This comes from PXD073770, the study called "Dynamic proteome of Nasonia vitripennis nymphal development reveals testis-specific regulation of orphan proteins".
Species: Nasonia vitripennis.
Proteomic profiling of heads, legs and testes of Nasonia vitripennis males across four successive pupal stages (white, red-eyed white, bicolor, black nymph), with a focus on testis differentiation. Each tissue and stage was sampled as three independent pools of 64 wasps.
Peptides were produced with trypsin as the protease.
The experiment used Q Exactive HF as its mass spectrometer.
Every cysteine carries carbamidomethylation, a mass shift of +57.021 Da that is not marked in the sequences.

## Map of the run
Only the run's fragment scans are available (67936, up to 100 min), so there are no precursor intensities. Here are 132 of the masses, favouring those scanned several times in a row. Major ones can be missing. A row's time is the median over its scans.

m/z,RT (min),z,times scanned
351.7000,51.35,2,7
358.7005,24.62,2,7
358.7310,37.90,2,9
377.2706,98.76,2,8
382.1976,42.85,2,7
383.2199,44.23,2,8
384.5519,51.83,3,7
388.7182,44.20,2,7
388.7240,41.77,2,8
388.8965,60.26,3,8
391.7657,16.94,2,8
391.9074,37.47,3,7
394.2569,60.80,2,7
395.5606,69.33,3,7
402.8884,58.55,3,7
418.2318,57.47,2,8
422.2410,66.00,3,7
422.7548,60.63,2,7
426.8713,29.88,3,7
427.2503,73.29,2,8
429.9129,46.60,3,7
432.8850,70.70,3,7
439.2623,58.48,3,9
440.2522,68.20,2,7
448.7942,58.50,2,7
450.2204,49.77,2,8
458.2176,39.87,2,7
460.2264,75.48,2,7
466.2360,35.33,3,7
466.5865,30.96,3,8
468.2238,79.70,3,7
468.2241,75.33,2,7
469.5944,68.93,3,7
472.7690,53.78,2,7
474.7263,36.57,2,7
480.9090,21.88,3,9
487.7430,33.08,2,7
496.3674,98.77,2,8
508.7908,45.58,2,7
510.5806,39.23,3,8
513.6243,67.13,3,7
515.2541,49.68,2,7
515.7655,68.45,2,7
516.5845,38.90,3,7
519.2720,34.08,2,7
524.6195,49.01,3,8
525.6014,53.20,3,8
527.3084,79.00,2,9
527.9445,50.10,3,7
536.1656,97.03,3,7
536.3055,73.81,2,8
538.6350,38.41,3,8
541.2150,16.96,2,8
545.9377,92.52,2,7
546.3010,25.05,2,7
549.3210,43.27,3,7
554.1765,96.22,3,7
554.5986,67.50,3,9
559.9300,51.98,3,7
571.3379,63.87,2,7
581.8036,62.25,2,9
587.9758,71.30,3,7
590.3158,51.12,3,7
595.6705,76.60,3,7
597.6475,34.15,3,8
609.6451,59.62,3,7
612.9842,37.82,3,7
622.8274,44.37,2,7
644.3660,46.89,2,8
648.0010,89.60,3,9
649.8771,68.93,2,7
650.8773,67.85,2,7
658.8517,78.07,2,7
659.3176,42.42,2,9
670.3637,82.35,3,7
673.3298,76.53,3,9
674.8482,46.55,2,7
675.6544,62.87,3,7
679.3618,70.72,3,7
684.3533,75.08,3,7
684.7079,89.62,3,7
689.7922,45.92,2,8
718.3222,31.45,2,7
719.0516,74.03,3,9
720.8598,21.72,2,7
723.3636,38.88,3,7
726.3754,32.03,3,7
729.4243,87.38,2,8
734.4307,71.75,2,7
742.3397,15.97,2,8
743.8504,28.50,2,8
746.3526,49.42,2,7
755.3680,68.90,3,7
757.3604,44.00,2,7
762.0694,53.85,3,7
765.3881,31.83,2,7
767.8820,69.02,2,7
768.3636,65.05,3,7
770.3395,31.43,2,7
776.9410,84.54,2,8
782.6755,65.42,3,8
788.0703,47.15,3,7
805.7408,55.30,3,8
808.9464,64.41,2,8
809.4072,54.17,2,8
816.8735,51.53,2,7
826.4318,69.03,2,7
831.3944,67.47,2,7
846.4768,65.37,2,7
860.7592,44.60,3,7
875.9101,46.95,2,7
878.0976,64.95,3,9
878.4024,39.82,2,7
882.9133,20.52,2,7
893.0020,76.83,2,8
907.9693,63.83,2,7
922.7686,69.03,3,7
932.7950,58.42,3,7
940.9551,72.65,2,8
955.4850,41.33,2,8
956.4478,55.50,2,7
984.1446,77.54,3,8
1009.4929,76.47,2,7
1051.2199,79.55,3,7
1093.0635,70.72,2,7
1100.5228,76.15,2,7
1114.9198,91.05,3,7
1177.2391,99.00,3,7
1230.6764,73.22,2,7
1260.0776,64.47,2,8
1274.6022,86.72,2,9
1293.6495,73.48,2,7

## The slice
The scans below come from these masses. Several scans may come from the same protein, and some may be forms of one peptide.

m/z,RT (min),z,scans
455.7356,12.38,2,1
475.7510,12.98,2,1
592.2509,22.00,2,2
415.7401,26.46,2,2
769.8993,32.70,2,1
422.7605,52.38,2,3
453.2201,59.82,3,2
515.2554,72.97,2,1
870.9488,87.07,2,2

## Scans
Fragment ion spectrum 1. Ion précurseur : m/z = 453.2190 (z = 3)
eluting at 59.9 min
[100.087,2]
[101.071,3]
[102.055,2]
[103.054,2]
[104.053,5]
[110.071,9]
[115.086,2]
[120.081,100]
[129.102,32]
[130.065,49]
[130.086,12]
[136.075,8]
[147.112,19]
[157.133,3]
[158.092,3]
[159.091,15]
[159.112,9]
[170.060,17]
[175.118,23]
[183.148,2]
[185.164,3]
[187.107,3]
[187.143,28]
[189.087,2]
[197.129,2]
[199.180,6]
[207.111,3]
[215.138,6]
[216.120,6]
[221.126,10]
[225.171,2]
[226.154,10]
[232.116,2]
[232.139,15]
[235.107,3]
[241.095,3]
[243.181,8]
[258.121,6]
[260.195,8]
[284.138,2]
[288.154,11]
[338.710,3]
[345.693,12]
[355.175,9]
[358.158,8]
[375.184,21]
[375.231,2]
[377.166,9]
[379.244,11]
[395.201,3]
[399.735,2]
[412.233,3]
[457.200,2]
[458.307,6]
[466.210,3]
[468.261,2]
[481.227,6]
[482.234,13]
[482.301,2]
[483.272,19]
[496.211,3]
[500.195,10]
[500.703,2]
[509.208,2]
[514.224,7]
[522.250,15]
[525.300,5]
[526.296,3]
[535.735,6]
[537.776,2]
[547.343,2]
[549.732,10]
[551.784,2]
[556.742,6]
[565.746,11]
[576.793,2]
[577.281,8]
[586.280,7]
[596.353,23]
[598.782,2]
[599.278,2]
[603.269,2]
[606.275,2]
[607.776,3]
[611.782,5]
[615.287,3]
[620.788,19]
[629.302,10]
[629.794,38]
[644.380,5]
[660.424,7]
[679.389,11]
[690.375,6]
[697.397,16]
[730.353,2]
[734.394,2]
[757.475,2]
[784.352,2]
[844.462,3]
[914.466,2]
Explained peaks: no assignments
Best match: unassigned

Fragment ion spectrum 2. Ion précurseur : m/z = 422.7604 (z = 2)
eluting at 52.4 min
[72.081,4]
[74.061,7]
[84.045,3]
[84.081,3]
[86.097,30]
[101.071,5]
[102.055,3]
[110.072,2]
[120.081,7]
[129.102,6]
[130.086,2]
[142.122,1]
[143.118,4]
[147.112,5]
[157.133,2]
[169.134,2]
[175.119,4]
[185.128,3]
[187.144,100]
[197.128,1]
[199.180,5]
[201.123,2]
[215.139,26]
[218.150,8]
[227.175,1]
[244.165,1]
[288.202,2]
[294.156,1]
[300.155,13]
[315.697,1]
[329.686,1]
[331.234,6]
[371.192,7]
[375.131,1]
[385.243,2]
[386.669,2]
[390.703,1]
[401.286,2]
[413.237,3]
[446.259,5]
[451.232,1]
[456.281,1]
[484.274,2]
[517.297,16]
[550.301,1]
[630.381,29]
Explained peaks: 147.112 -> y1 +K | 218.150 -> y2 +A | 331.234 -> y3 +L | 446.259 -> y4 +D | 517.297 -> y5 +A | 630.381 -> y6 +I | 315.697 -> y6^2+ | 215.139 -> b2 +TL | 129.102 -> y1-18 | 130.086 -> y1-17 | 201.123 -> y2-17 | 197.128 -> b2-18 | 74.061 -> a1 | 187.144 -> a2 | 157.133 -> internal IA-28 | 185.128 -> internal IA | 199.180 -> internal LI-28 | 227.175 -> internal LI | 300.155 -> internal IAD | 371.192 -> internal ADLA | 413.237 -> internal LIAD | 84.081 -> K-17 immonium | 86.097 -> L/I immonium
Best match: TLIADLAK [99%]
Protein: Innexin (inx, A0A7M7IWT8)

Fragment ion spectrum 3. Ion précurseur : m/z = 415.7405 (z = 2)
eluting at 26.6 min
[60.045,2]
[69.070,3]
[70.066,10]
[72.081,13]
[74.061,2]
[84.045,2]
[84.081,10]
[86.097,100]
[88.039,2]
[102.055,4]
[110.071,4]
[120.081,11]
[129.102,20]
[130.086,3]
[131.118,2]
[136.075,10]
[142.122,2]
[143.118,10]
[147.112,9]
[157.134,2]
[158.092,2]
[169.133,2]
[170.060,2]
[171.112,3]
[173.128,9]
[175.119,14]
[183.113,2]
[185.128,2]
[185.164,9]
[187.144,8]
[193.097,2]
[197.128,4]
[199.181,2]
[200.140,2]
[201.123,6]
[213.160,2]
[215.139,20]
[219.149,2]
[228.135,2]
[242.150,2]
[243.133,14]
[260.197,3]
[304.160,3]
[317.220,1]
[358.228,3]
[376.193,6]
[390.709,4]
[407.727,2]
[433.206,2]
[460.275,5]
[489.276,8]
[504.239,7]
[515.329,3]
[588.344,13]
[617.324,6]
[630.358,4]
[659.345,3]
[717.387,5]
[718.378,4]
Explained peaks: 175.119 -> y1 +R | 376.193 -> y3 +SN | 489.276 -> y4 +I | 588.344 -> y5 +V | 717.387 -> y6 +E | 243.133 -> b2 +IE | 158.092 -> y1-17 | 215.139 -> a2 | 173.128 -> internal IS-28 | 183.113 -> internal IS-18 | 185.164 -> internal VI-28 | 201.123 -> internal IS | 213.160 -> internal VI | 60.045 -> S immonium | 72.081 -> V immonium | 84.045 -> E-18 immonium | 86.097 -> L/I immonium | 102.055 -> E immonium
Best match: IEVISNR [98%]
Protein: Innexin (inx, A0A7M7IWT8)

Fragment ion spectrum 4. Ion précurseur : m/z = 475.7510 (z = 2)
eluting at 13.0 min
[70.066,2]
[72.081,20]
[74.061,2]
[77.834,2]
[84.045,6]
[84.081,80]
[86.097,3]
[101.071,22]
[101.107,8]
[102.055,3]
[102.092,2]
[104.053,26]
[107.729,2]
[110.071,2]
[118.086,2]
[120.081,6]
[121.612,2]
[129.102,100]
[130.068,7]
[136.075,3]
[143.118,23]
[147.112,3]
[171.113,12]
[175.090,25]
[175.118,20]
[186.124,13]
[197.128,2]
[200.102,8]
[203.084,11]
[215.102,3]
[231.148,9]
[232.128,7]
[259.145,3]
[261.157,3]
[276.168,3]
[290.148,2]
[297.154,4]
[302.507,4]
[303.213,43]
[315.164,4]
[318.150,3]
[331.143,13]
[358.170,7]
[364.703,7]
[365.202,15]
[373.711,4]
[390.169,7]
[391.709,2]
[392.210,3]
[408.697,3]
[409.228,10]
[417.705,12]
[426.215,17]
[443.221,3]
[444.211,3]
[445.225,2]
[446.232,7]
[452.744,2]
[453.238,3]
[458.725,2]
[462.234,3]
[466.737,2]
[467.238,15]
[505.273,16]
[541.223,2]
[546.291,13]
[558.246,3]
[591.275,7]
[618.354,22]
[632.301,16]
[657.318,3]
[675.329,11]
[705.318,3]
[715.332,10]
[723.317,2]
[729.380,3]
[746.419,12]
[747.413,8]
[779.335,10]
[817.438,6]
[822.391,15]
Explained peaks: 118.086 -> y1 +V | 232.128 -> y2 +N | 546.291 -> y5 +GKE | 675.329 -> y6 +E | 822.391 -> y7 +F | 276.168 -> b2 +KF | 462.234 -> b4 +EG | 215.102 -> y2-17 | 657.318 -> y6-18 | 259.145 -> b2-17 | 408.697 -> b7-17^2+ | 101.107 -> a1 | 466.737 -> precursor-18^2+ | 467.238 -> precursor-17^2+ | 72.081 -> V immonium | 84.045 -> E-18 immonium | 84.081 -> K-17 immonium | 102.055 -> E immonium | 120.081 -> F immonium
Best match: KFEGKENV [90%]
Protein: Innexin (inx, A0A7M7IWT8)

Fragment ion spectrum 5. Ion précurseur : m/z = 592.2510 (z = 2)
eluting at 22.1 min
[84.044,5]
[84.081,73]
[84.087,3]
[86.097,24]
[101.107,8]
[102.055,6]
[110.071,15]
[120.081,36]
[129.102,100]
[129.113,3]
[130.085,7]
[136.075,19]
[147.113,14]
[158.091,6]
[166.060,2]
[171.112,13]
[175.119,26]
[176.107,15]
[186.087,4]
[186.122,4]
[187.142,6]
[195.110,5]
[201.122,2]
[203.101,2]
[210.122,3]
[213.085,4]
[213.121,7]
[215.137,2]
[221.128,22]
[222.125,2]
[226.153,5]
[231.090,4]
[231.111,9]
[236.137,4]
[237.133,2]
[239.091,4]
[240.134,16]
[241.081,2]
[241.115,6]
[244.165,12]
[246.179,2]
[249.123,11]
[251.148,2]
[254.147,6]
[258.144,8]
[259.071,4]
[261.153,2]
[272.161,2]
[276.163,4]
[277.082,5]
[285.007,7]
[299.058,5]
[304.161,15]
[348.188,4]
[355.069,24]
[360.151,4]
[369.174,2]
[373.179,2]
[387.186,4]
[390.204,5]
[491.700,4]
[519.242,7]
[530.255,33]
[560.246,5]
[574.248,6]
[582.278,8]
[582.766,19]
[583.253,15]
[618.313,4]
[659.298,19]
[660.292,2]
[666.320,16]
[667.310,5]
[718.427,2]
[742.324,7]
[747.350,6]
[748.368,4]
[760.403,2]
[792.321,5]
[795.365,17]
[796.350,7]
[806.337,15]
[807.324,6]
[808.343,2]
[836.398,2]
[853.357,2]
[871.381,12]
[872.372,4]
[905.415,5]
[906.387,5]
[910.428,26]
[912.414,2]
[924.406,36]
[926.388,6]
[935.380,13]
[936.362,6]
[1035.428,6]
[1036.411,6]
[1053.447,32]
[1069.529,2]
Explained peaks: 175.119 -> y1 +R | 304.161 -> y2 +E | 530.255 -> y4 +PE | 659.298 -> y5 +E | 806.337 -> y6 +M[Oxidation] | 935.380 -> y7 +E | 249.123 -> b2 +FT | 158.091 -> y1-17 | 871.381 -> y7-64 | 231.111 -> b2-18 | 360.151 -> b3-18 | 221.128 -> a2 | 84.044 -> E-18 immonium | 102.055 -> E immonium | 120.081 -> F immonium | 129.113 -> R immonium
Best match: FTEM[Oxidation]EPEER [99%]
Protein: Innexin (inx, A0A7M7IWT8)

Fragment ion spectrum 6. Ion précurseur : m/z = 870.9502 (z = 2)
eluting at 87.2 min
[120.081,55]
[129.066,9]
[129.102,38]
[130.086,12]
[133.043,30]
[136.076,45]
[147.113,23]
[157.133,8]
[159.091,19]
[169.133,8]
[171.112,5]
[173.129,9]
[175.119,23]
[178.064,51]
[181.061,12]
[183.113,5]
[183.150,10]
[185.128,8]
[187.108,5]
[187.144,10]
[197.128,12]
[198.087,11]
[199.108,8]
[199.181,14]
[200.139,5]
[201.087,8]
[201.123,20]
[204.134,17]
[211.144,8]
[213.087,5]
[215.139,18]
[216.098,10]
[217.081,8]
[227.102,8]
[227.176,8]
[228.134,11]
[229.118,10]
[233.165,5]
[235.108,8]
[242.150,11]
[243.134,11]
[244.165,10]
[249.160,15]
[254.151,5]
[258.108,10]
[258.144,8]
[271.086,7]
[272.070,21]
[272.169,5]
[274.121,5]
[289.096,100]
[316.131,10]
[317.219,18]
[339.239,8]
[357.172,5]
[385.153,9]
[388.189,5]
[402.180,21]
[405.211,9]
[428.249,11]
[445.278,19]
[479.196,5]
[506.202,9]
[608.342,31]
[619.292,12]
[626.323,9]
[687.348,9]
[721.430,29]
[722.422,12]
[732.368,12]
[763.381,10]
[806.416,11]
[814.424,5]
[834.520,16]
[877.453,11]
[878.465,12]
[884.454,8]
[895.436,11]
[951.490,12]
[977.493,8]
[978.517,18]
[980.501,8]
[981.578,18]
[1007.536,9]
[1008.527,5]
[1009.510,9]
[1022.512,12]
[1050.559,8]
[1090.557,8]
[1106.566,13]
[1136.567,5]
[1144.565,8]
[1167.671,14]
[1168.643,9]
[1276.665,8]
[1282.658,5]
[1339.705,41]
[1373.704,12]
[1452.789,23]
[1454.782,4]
Explained peaks: 147.113 -> y1 +K | 204.134 -> y2 +G | 317.219 -> y3 +L | 445.278 -> y4 +Q | 608.342 -> y5 +Y | 721.430 -> y6 +L | 834.520 -> y7 +I | 981.578 -> y8 +F | 1167.671 -> y9 +W | 1339.705 -> y11 +GD | 1452.789 -> y12 +I | 289.096 -> b2 +CQ | 402.180 -> b3 +I | 129.102 -> y1-18 | 130.086 -> y1-17 | 187.108 -> y2-17 | 428.249 -> y4-17 | 271.086 -> b2-18 | 272.070 -> b2-17 | 385.153 -> b3-17 | 133.043 -> a1 | 171.112 -> internal IG | 199.181 -> internal IL-28 | 227.176 -> internal IL | 242.150 -> internal QI | 405.211 -> internal LYQ | 506.202 -> internal GDWF | 120.081 -> F immonium | 136.076 -> Y immonium | 159.091 -> W immonium
Best match: CQIGDWFILYQLGK [90%]
Protein: Innexin (inx, A0A7M7IWT8)
Apparently also in the isolation window: VGPLPWLGPFTDEALK [z=2] - 254.151 -> b3 | 977.493 -> y9 | 1276.665 -> y11 | 1373.704 -> y12

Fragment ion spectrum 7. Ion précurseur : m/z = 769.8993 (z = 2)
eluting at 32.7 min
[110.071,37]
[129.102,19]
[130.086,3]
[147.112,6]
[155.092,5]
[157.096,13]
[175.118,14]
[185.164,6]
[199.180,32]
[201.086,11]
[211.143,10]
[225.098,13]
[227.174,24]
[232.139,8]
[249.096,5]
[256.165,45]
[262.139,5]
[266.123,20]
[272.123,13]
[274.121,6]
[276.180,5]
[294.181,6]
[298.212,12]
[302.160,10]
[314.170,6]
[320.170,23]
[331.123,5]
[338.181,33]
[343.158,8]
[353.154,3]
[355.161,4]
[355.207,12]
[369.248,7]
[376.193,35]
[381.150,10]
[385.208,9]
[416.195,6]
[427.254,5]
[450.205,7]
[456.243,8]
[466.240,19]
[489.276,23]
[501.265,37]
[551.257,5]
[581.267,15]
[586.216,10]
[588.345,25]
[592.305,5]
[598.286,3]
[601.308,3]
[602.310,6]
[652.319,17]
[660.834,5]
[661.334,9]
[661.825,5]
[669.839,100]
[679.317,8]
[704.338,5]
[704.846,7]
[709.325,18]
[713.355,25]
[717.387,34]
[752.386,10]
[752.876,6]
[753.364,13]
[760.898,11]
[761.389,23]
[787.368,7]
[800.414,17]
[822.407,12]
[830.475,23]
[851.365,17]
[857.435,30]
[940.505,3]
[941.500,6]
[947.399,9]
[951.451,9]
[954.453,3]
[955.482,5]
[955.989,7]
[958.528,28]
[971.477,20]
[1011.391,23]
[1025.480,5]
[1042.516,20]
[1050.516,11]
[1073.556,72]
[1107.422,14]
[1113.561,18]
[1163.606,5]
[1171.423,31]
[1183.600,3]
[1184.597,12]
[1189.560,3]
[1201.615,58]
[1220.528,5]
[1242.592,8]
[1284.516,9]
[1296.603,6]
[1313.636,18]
Compared with scan 3, this peptide measures about 708.32 Da heavier. Shared peaks include that scan's y1, y3, y4, y5 and y6. Shifted by that mass: that scan's b2 to 951.451 (b8 here).
Explained peaks: 175.118 -> y1 +R | 376.193 -> y3 +SN | 489.276 -> y4 +I | 588.345 -> y5 +V | 717.387 -> y6 +E | 830.475 -> y7 +I | 958.528 -> y8 +Q | 1073.556 -> y9 +D | 1201.615 -> y10 +Q | 601.308 -> y10^2+ | 669.839 -> y11^2+ +H | 713.355 -> y12^2+ +S | 338.181 -> b3 +LSH | 466.240 -> b4 +Q | 581.267 -> b5 +D | 709.325 -> b6 +Q | 822.407 -> b7 +I | 951.451 -> b8 +E | 1050.516 -> b9 +V | 1163.606 -> b10 +I | 941.500 -> y8-17 | 1183.600 -> y10-18 | 1184.597 -> y10-17 | 592.305 -> y10-18^2+ | 660.834 -> y11-18^2+ | 704.846 -> y12-17^2+ | 320.170 -> b3-18 | 760.898 -> precursor-18^2+ | 761.389 -> precursor-17^2+ | 225.098 -> internal SH | 266.123 -> internal HQ | 353.154 -> internal SHQ | 381.150 -> internal HQD | 110.071 -> H immonium
Best match: LSHQDQIEVISNR [99%]
Protein: Innexin (inx, A0A7M7IWT8)
Apparently also in the isolation window: IIAEAANGPTTPAADK [z=2] - 147.112 -> y1 | 227.174 -> b2 | 262.139 -> y2 | 298.212 -> b3 | 427.254 -> b4 | 501.265 -> y5 | 602.310 -> y6 | 800.414 -> y8 | 857.435 -> y9 | 971.477 -> y10 | 1042.516 -> y11 | 1242.592 -> y13 | 1313.636 -> y14

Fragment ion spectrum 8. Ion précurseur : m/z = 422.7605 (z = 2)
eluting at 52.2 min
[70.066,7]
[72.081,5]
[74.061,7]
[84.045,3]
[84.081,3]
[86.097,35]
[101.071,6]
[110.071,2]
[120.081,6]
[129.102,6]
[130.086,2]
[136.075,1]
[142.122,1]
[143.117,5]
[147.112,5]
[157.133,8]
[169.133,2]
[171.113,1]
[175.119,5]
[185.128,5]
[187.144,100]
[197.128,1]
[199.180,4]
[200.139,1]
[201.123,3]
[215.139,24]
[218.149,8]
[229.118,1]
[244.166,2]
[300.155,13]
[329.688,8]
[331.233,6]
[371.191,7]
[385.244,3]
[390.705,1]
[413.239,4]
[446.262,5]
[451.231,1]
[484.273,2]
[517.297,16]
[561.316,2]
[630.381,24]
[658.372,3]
Same precursor as scan 2 and at about the same time. The peaks in common include scan 2's b2, y1, y2, y3, y4, y5 and y6.
Explained peaks: 147.112 -> y1 +K | 218.149 -> y2 +A | 331.233 -> y3 +L | 446.262 -> y4 +D | 517.297 -> y5 +A | 630.381 -> y6 +I | 215.139 -> b2 +TL | 129.102 -> y1-18 | 130.086 -> y1-17 | 200.139 -> y2-18 | 201.123 -> y2-17 | 197.128 -> b2-18 | 74.061 -> a1 | 187.144 -> a2 | 157.133 -> internal IA-28 | 185.128 -> internal IA | 229.118 -> internal DL | 300.155 -> internal IAD | 371.191 -> internal ADLA | 413.239 -> internal LIAD | 84.081 -> K-17 immonium | 86.097 -> L/I immonium
Best match: TLIADLAK [99%]
Protein: Innexin (inx, A0A7M7IWT8)

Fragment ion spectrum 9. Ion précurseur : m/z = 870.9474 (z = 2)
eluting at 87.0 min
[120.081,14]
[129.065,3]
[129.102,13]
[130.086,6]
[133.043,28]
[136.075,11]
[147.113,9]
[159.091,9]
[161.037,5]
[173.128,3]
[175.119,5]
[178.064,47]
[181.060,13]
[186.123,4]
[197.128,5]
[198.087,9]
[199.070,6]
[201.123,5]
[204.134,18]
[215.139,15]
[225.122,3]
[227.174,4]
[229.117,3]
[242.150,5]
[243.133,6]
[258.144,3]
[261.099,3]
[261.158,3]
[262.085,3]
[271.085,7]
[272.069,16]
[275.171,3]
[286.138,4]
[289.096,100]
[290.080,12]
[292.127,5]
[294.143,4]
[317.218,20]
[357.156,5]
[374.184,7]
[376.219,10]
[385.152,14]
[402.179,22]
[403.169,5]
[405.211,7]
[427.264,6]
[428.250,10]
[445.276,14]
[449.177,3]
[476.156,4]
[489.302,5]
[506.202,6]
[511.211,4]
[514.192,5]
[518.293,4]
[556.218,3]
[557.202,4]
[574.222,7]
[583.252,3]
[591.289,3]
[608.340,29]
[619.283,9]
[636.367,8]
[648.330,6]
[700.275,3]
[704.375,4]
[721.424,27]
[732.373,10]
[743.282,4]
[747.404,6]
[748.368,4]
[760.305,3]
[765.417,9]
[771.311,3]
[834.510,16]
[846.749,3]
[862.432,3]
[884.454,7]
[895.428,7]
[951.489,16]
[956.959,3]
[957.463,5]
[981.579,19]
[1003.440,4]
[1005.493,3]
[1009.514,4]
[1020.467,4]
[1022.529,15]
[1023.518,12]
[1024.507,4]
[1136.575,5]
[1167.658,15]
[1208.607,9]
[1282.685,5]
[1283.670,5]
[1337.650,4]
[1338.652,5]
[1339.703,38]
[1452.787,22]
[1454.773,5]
The same precursor as scan 6 and at about the same time. The peaks in common include that scan's y4, y5, y6, y7, y8, y9, y11 and y12.
Explained peaks: 147.113 -> y1 +K | 204.134 -> y2 +G | 317.218 -> y3 +L | 445.276 -> y4 +Q | 608.340 -> y5 +Y | 721.424 -> y6 +L | 834.510 -> y7 +I | 981.579 -> y8 +F | 1167.658 -> y9 +W | 1282.685 -> y10 +D | 1339.703 -> y11 +G | 1452.787 -> y12 +I | 289.096 -> b2 +CQ | 402.179 -> b3 +I | 574.222 -> b5 +GD | 760.305 -> b6 +W | 1020.467 -> b8 +FI | 129.102 -> y1-18 | 130.086 -> y1-17 | 186.123 -> y2-18 | 427.264 -> y4-18 | 428.250 -> y4-17 | 271.085 -> b2-18 | 272.069 -> b2-17 | 385.152 -> b3-17 | 556.218 -> b5-18 | 557.202 -> b5-17 | 743.282 -> b6-17 | 1003.440 -> b8-17 | 133.043 -> a1 | 261.099 -> a2 | 374.184 -> a3 | 862.432 -> precursor-17^2+ | 227.174 -> internal IL | 242.150 -> internal QI | 261.158 -> internal FI | 286.138 -> internal IGD | 292.127 -> internal YQ | 405.211 -> internal LYQ | 506.202 -> internal GDWF | 518.293 -> internal ILYQ | 120.081 -> F immonium | 136.075 -> Y immonium | 159.091 -> W immonium
Best match: CQIGDWFILYQLGK [90%]
Protein: Innexin (inx, A0A7M7IWT8)
Apparently also in the isolation window: EICEWAWEFLTQK [z=2] - 243.133 -> b2 | 275.171 -> y2 | 376.219 -> y3 | 489.302 -> y4 | 636.367 -> y5 | 765.417 -> y6 | 951.489 -> y7 | 1022.529 -> y8 | 1208.607 -> y9 | 1337.650 -> y10

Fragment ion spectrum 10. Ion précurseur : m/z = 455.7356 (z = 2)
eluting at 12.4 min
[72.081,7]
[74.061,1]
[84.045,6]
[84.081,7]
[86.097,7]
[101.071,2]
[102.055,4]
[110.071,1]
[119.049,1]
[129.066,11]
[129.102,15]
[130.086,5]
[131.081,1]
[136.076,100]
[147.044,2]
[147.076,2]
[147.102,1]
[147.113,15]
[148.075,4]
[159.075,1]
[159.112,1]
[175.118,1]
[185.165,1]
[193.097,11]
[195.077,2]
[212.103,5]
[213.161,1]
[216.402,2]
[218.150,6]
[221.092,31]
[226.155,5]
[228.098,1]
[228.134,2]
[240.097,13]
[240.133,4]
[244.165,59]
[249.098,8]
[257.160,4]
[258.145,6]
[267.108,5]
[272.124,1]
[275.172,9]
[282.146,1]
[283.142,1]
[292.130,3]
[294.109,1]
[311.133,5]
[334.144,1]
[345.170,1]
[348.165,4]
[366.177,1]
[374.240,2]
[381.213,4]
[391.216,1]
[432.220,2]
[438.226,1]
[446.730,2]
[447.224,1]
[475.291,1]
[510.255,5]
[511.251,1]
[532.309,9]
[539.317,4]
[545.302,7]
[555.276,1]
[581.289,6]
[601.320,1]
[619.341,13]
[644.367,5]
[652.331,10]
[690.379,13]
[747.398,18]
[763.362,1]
Explained peaks: 147.113 -> y1 +K | 275.172 -> y2 +Q | 374.240 -> y3 +V | 475.291 -> y4 +T | 532.309 -> y5 +G | 619.341 -> y6 +S | 690.379 -> y7 +A | 747.398 -> y8 +G | 221.092 -> b2 +YG | 292.130 -> b3 +A | 129.102 -> y1-18 | 130.086 -> y1-17 | 257.160 -> y2-18 | 258.145 -> y2-17 | 193.097 -> a2 | 446.730 -> precursor-18^2+ | 447.224 -> precursor-17^2+ | 129.066 -> internal GA | 131.081 -> internal AS-28 | 159.075 -> internal AS | 228.134 -> internal VQ | 72.081 -> V immonium | 74.061 -> T immonium | 84.045 -> Q-17 immonium | 84.081 -> K-17 immonium | 101.071 -> Q immonium | 136.076 -> Y immonium
Best match: YGASGTVQK [99%]
Protein: Innexin (inx, A0A7M7IWT8)

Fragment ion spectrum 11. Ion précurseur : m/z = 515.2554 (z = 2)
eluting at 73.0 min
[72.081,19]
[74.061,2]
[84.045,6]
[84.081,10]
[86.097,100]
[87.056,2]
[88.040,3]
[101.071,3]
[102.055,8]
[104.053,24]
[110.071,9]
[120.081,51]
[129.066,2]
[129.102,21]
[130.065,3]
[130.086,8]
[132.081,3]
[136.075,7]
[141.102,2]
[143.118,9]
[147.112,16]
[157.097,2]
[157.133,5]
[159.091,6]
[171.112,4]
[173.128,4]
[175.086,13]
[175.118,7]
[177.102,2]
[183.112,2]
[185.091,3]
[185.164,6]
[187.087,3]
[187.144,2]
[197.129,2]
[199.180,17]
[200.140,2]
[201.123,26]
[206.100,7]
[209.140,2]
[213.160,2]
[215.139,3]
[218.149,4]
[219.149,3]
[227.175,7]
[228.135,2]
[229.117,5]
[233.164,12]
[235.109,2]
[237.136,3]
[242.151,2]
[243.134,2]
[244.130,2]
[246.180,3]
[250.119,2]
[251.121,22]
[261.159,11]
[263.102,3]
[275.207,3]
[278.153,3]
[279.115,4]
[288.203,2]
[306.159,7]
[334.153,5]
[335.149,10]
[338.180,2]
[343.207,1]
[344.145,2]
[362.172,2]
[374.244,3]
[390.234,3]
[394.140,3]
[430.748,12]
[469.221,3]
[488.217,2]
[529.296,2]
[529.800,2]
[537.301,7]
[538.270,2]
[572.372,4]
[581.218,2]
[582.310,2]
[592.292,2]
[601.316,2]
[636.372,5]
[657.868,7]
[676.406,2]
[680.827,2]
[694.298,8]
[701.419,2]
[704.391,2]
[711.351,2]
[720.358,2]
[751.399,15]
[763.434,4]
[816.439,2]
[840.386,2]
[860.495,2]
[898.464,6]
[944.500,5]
Explained peaks: 147.112 -> y1 +K | 246.180 -> y2 +V | 390.234 -> y4 +GS | 537.301 -> y5 +F | 636.372 -> y6 +V | 751.399 -> y7 +D | 898.464 -> y8 +F | 279.115 -> b2 +MF | 394.140 -> b3 +D | 129.102 -> y1-18 | 130.086 -> y1-17 | 251.121 -> a2 | 244.130 -> internal GSV | 362.172 -> internal FDV | 72.081 -> V immonium | 84.081 -> K-17 immonium | 88.040 -> D immonium | 104.053 -> M immonium | 120.081 -> F immonium
Best match: MFDVFGSVK [99%]
Protein: Innexin (inx, A0A7M7IWT8)
Apparently also in the isolation window: ILFLLGADEPSIKK [z=3] - 227.175 -> b2 | 275.207 -> y2 | 374.244 -> b3 | 572.372 -> y5 | 701.419 -> y6 | 816.439 -> y7 | 944.500 -> y9

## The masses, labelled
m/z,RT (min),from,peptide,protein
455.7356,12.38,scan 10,YGASGTVQK,inx
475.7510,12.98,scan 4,KFEGKENV,inx
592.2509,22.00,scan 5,FTEM[Oxidation]EPEER,inx
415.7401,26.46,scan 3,IEVISNR,inx
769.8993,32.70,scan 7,LSHQDQIEVISNR,inx
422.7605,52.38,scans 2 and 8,TLIADLAK,inx
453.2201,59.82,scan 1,no label,-
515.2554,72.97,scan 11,MFDVFGSVK,inx
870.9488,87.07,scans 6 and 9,CQIGDWFILYQLGK,inx

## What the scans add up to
- Scans 2, 3, 4, 5, 6, 7, 8, 9, 10 and 11: 8 peptides of Innexin (inx, A0A7M7IWT8). These scans cover residues 1-9, 215-223, 242-250, 308-334 and 343-358 of its 358 residues.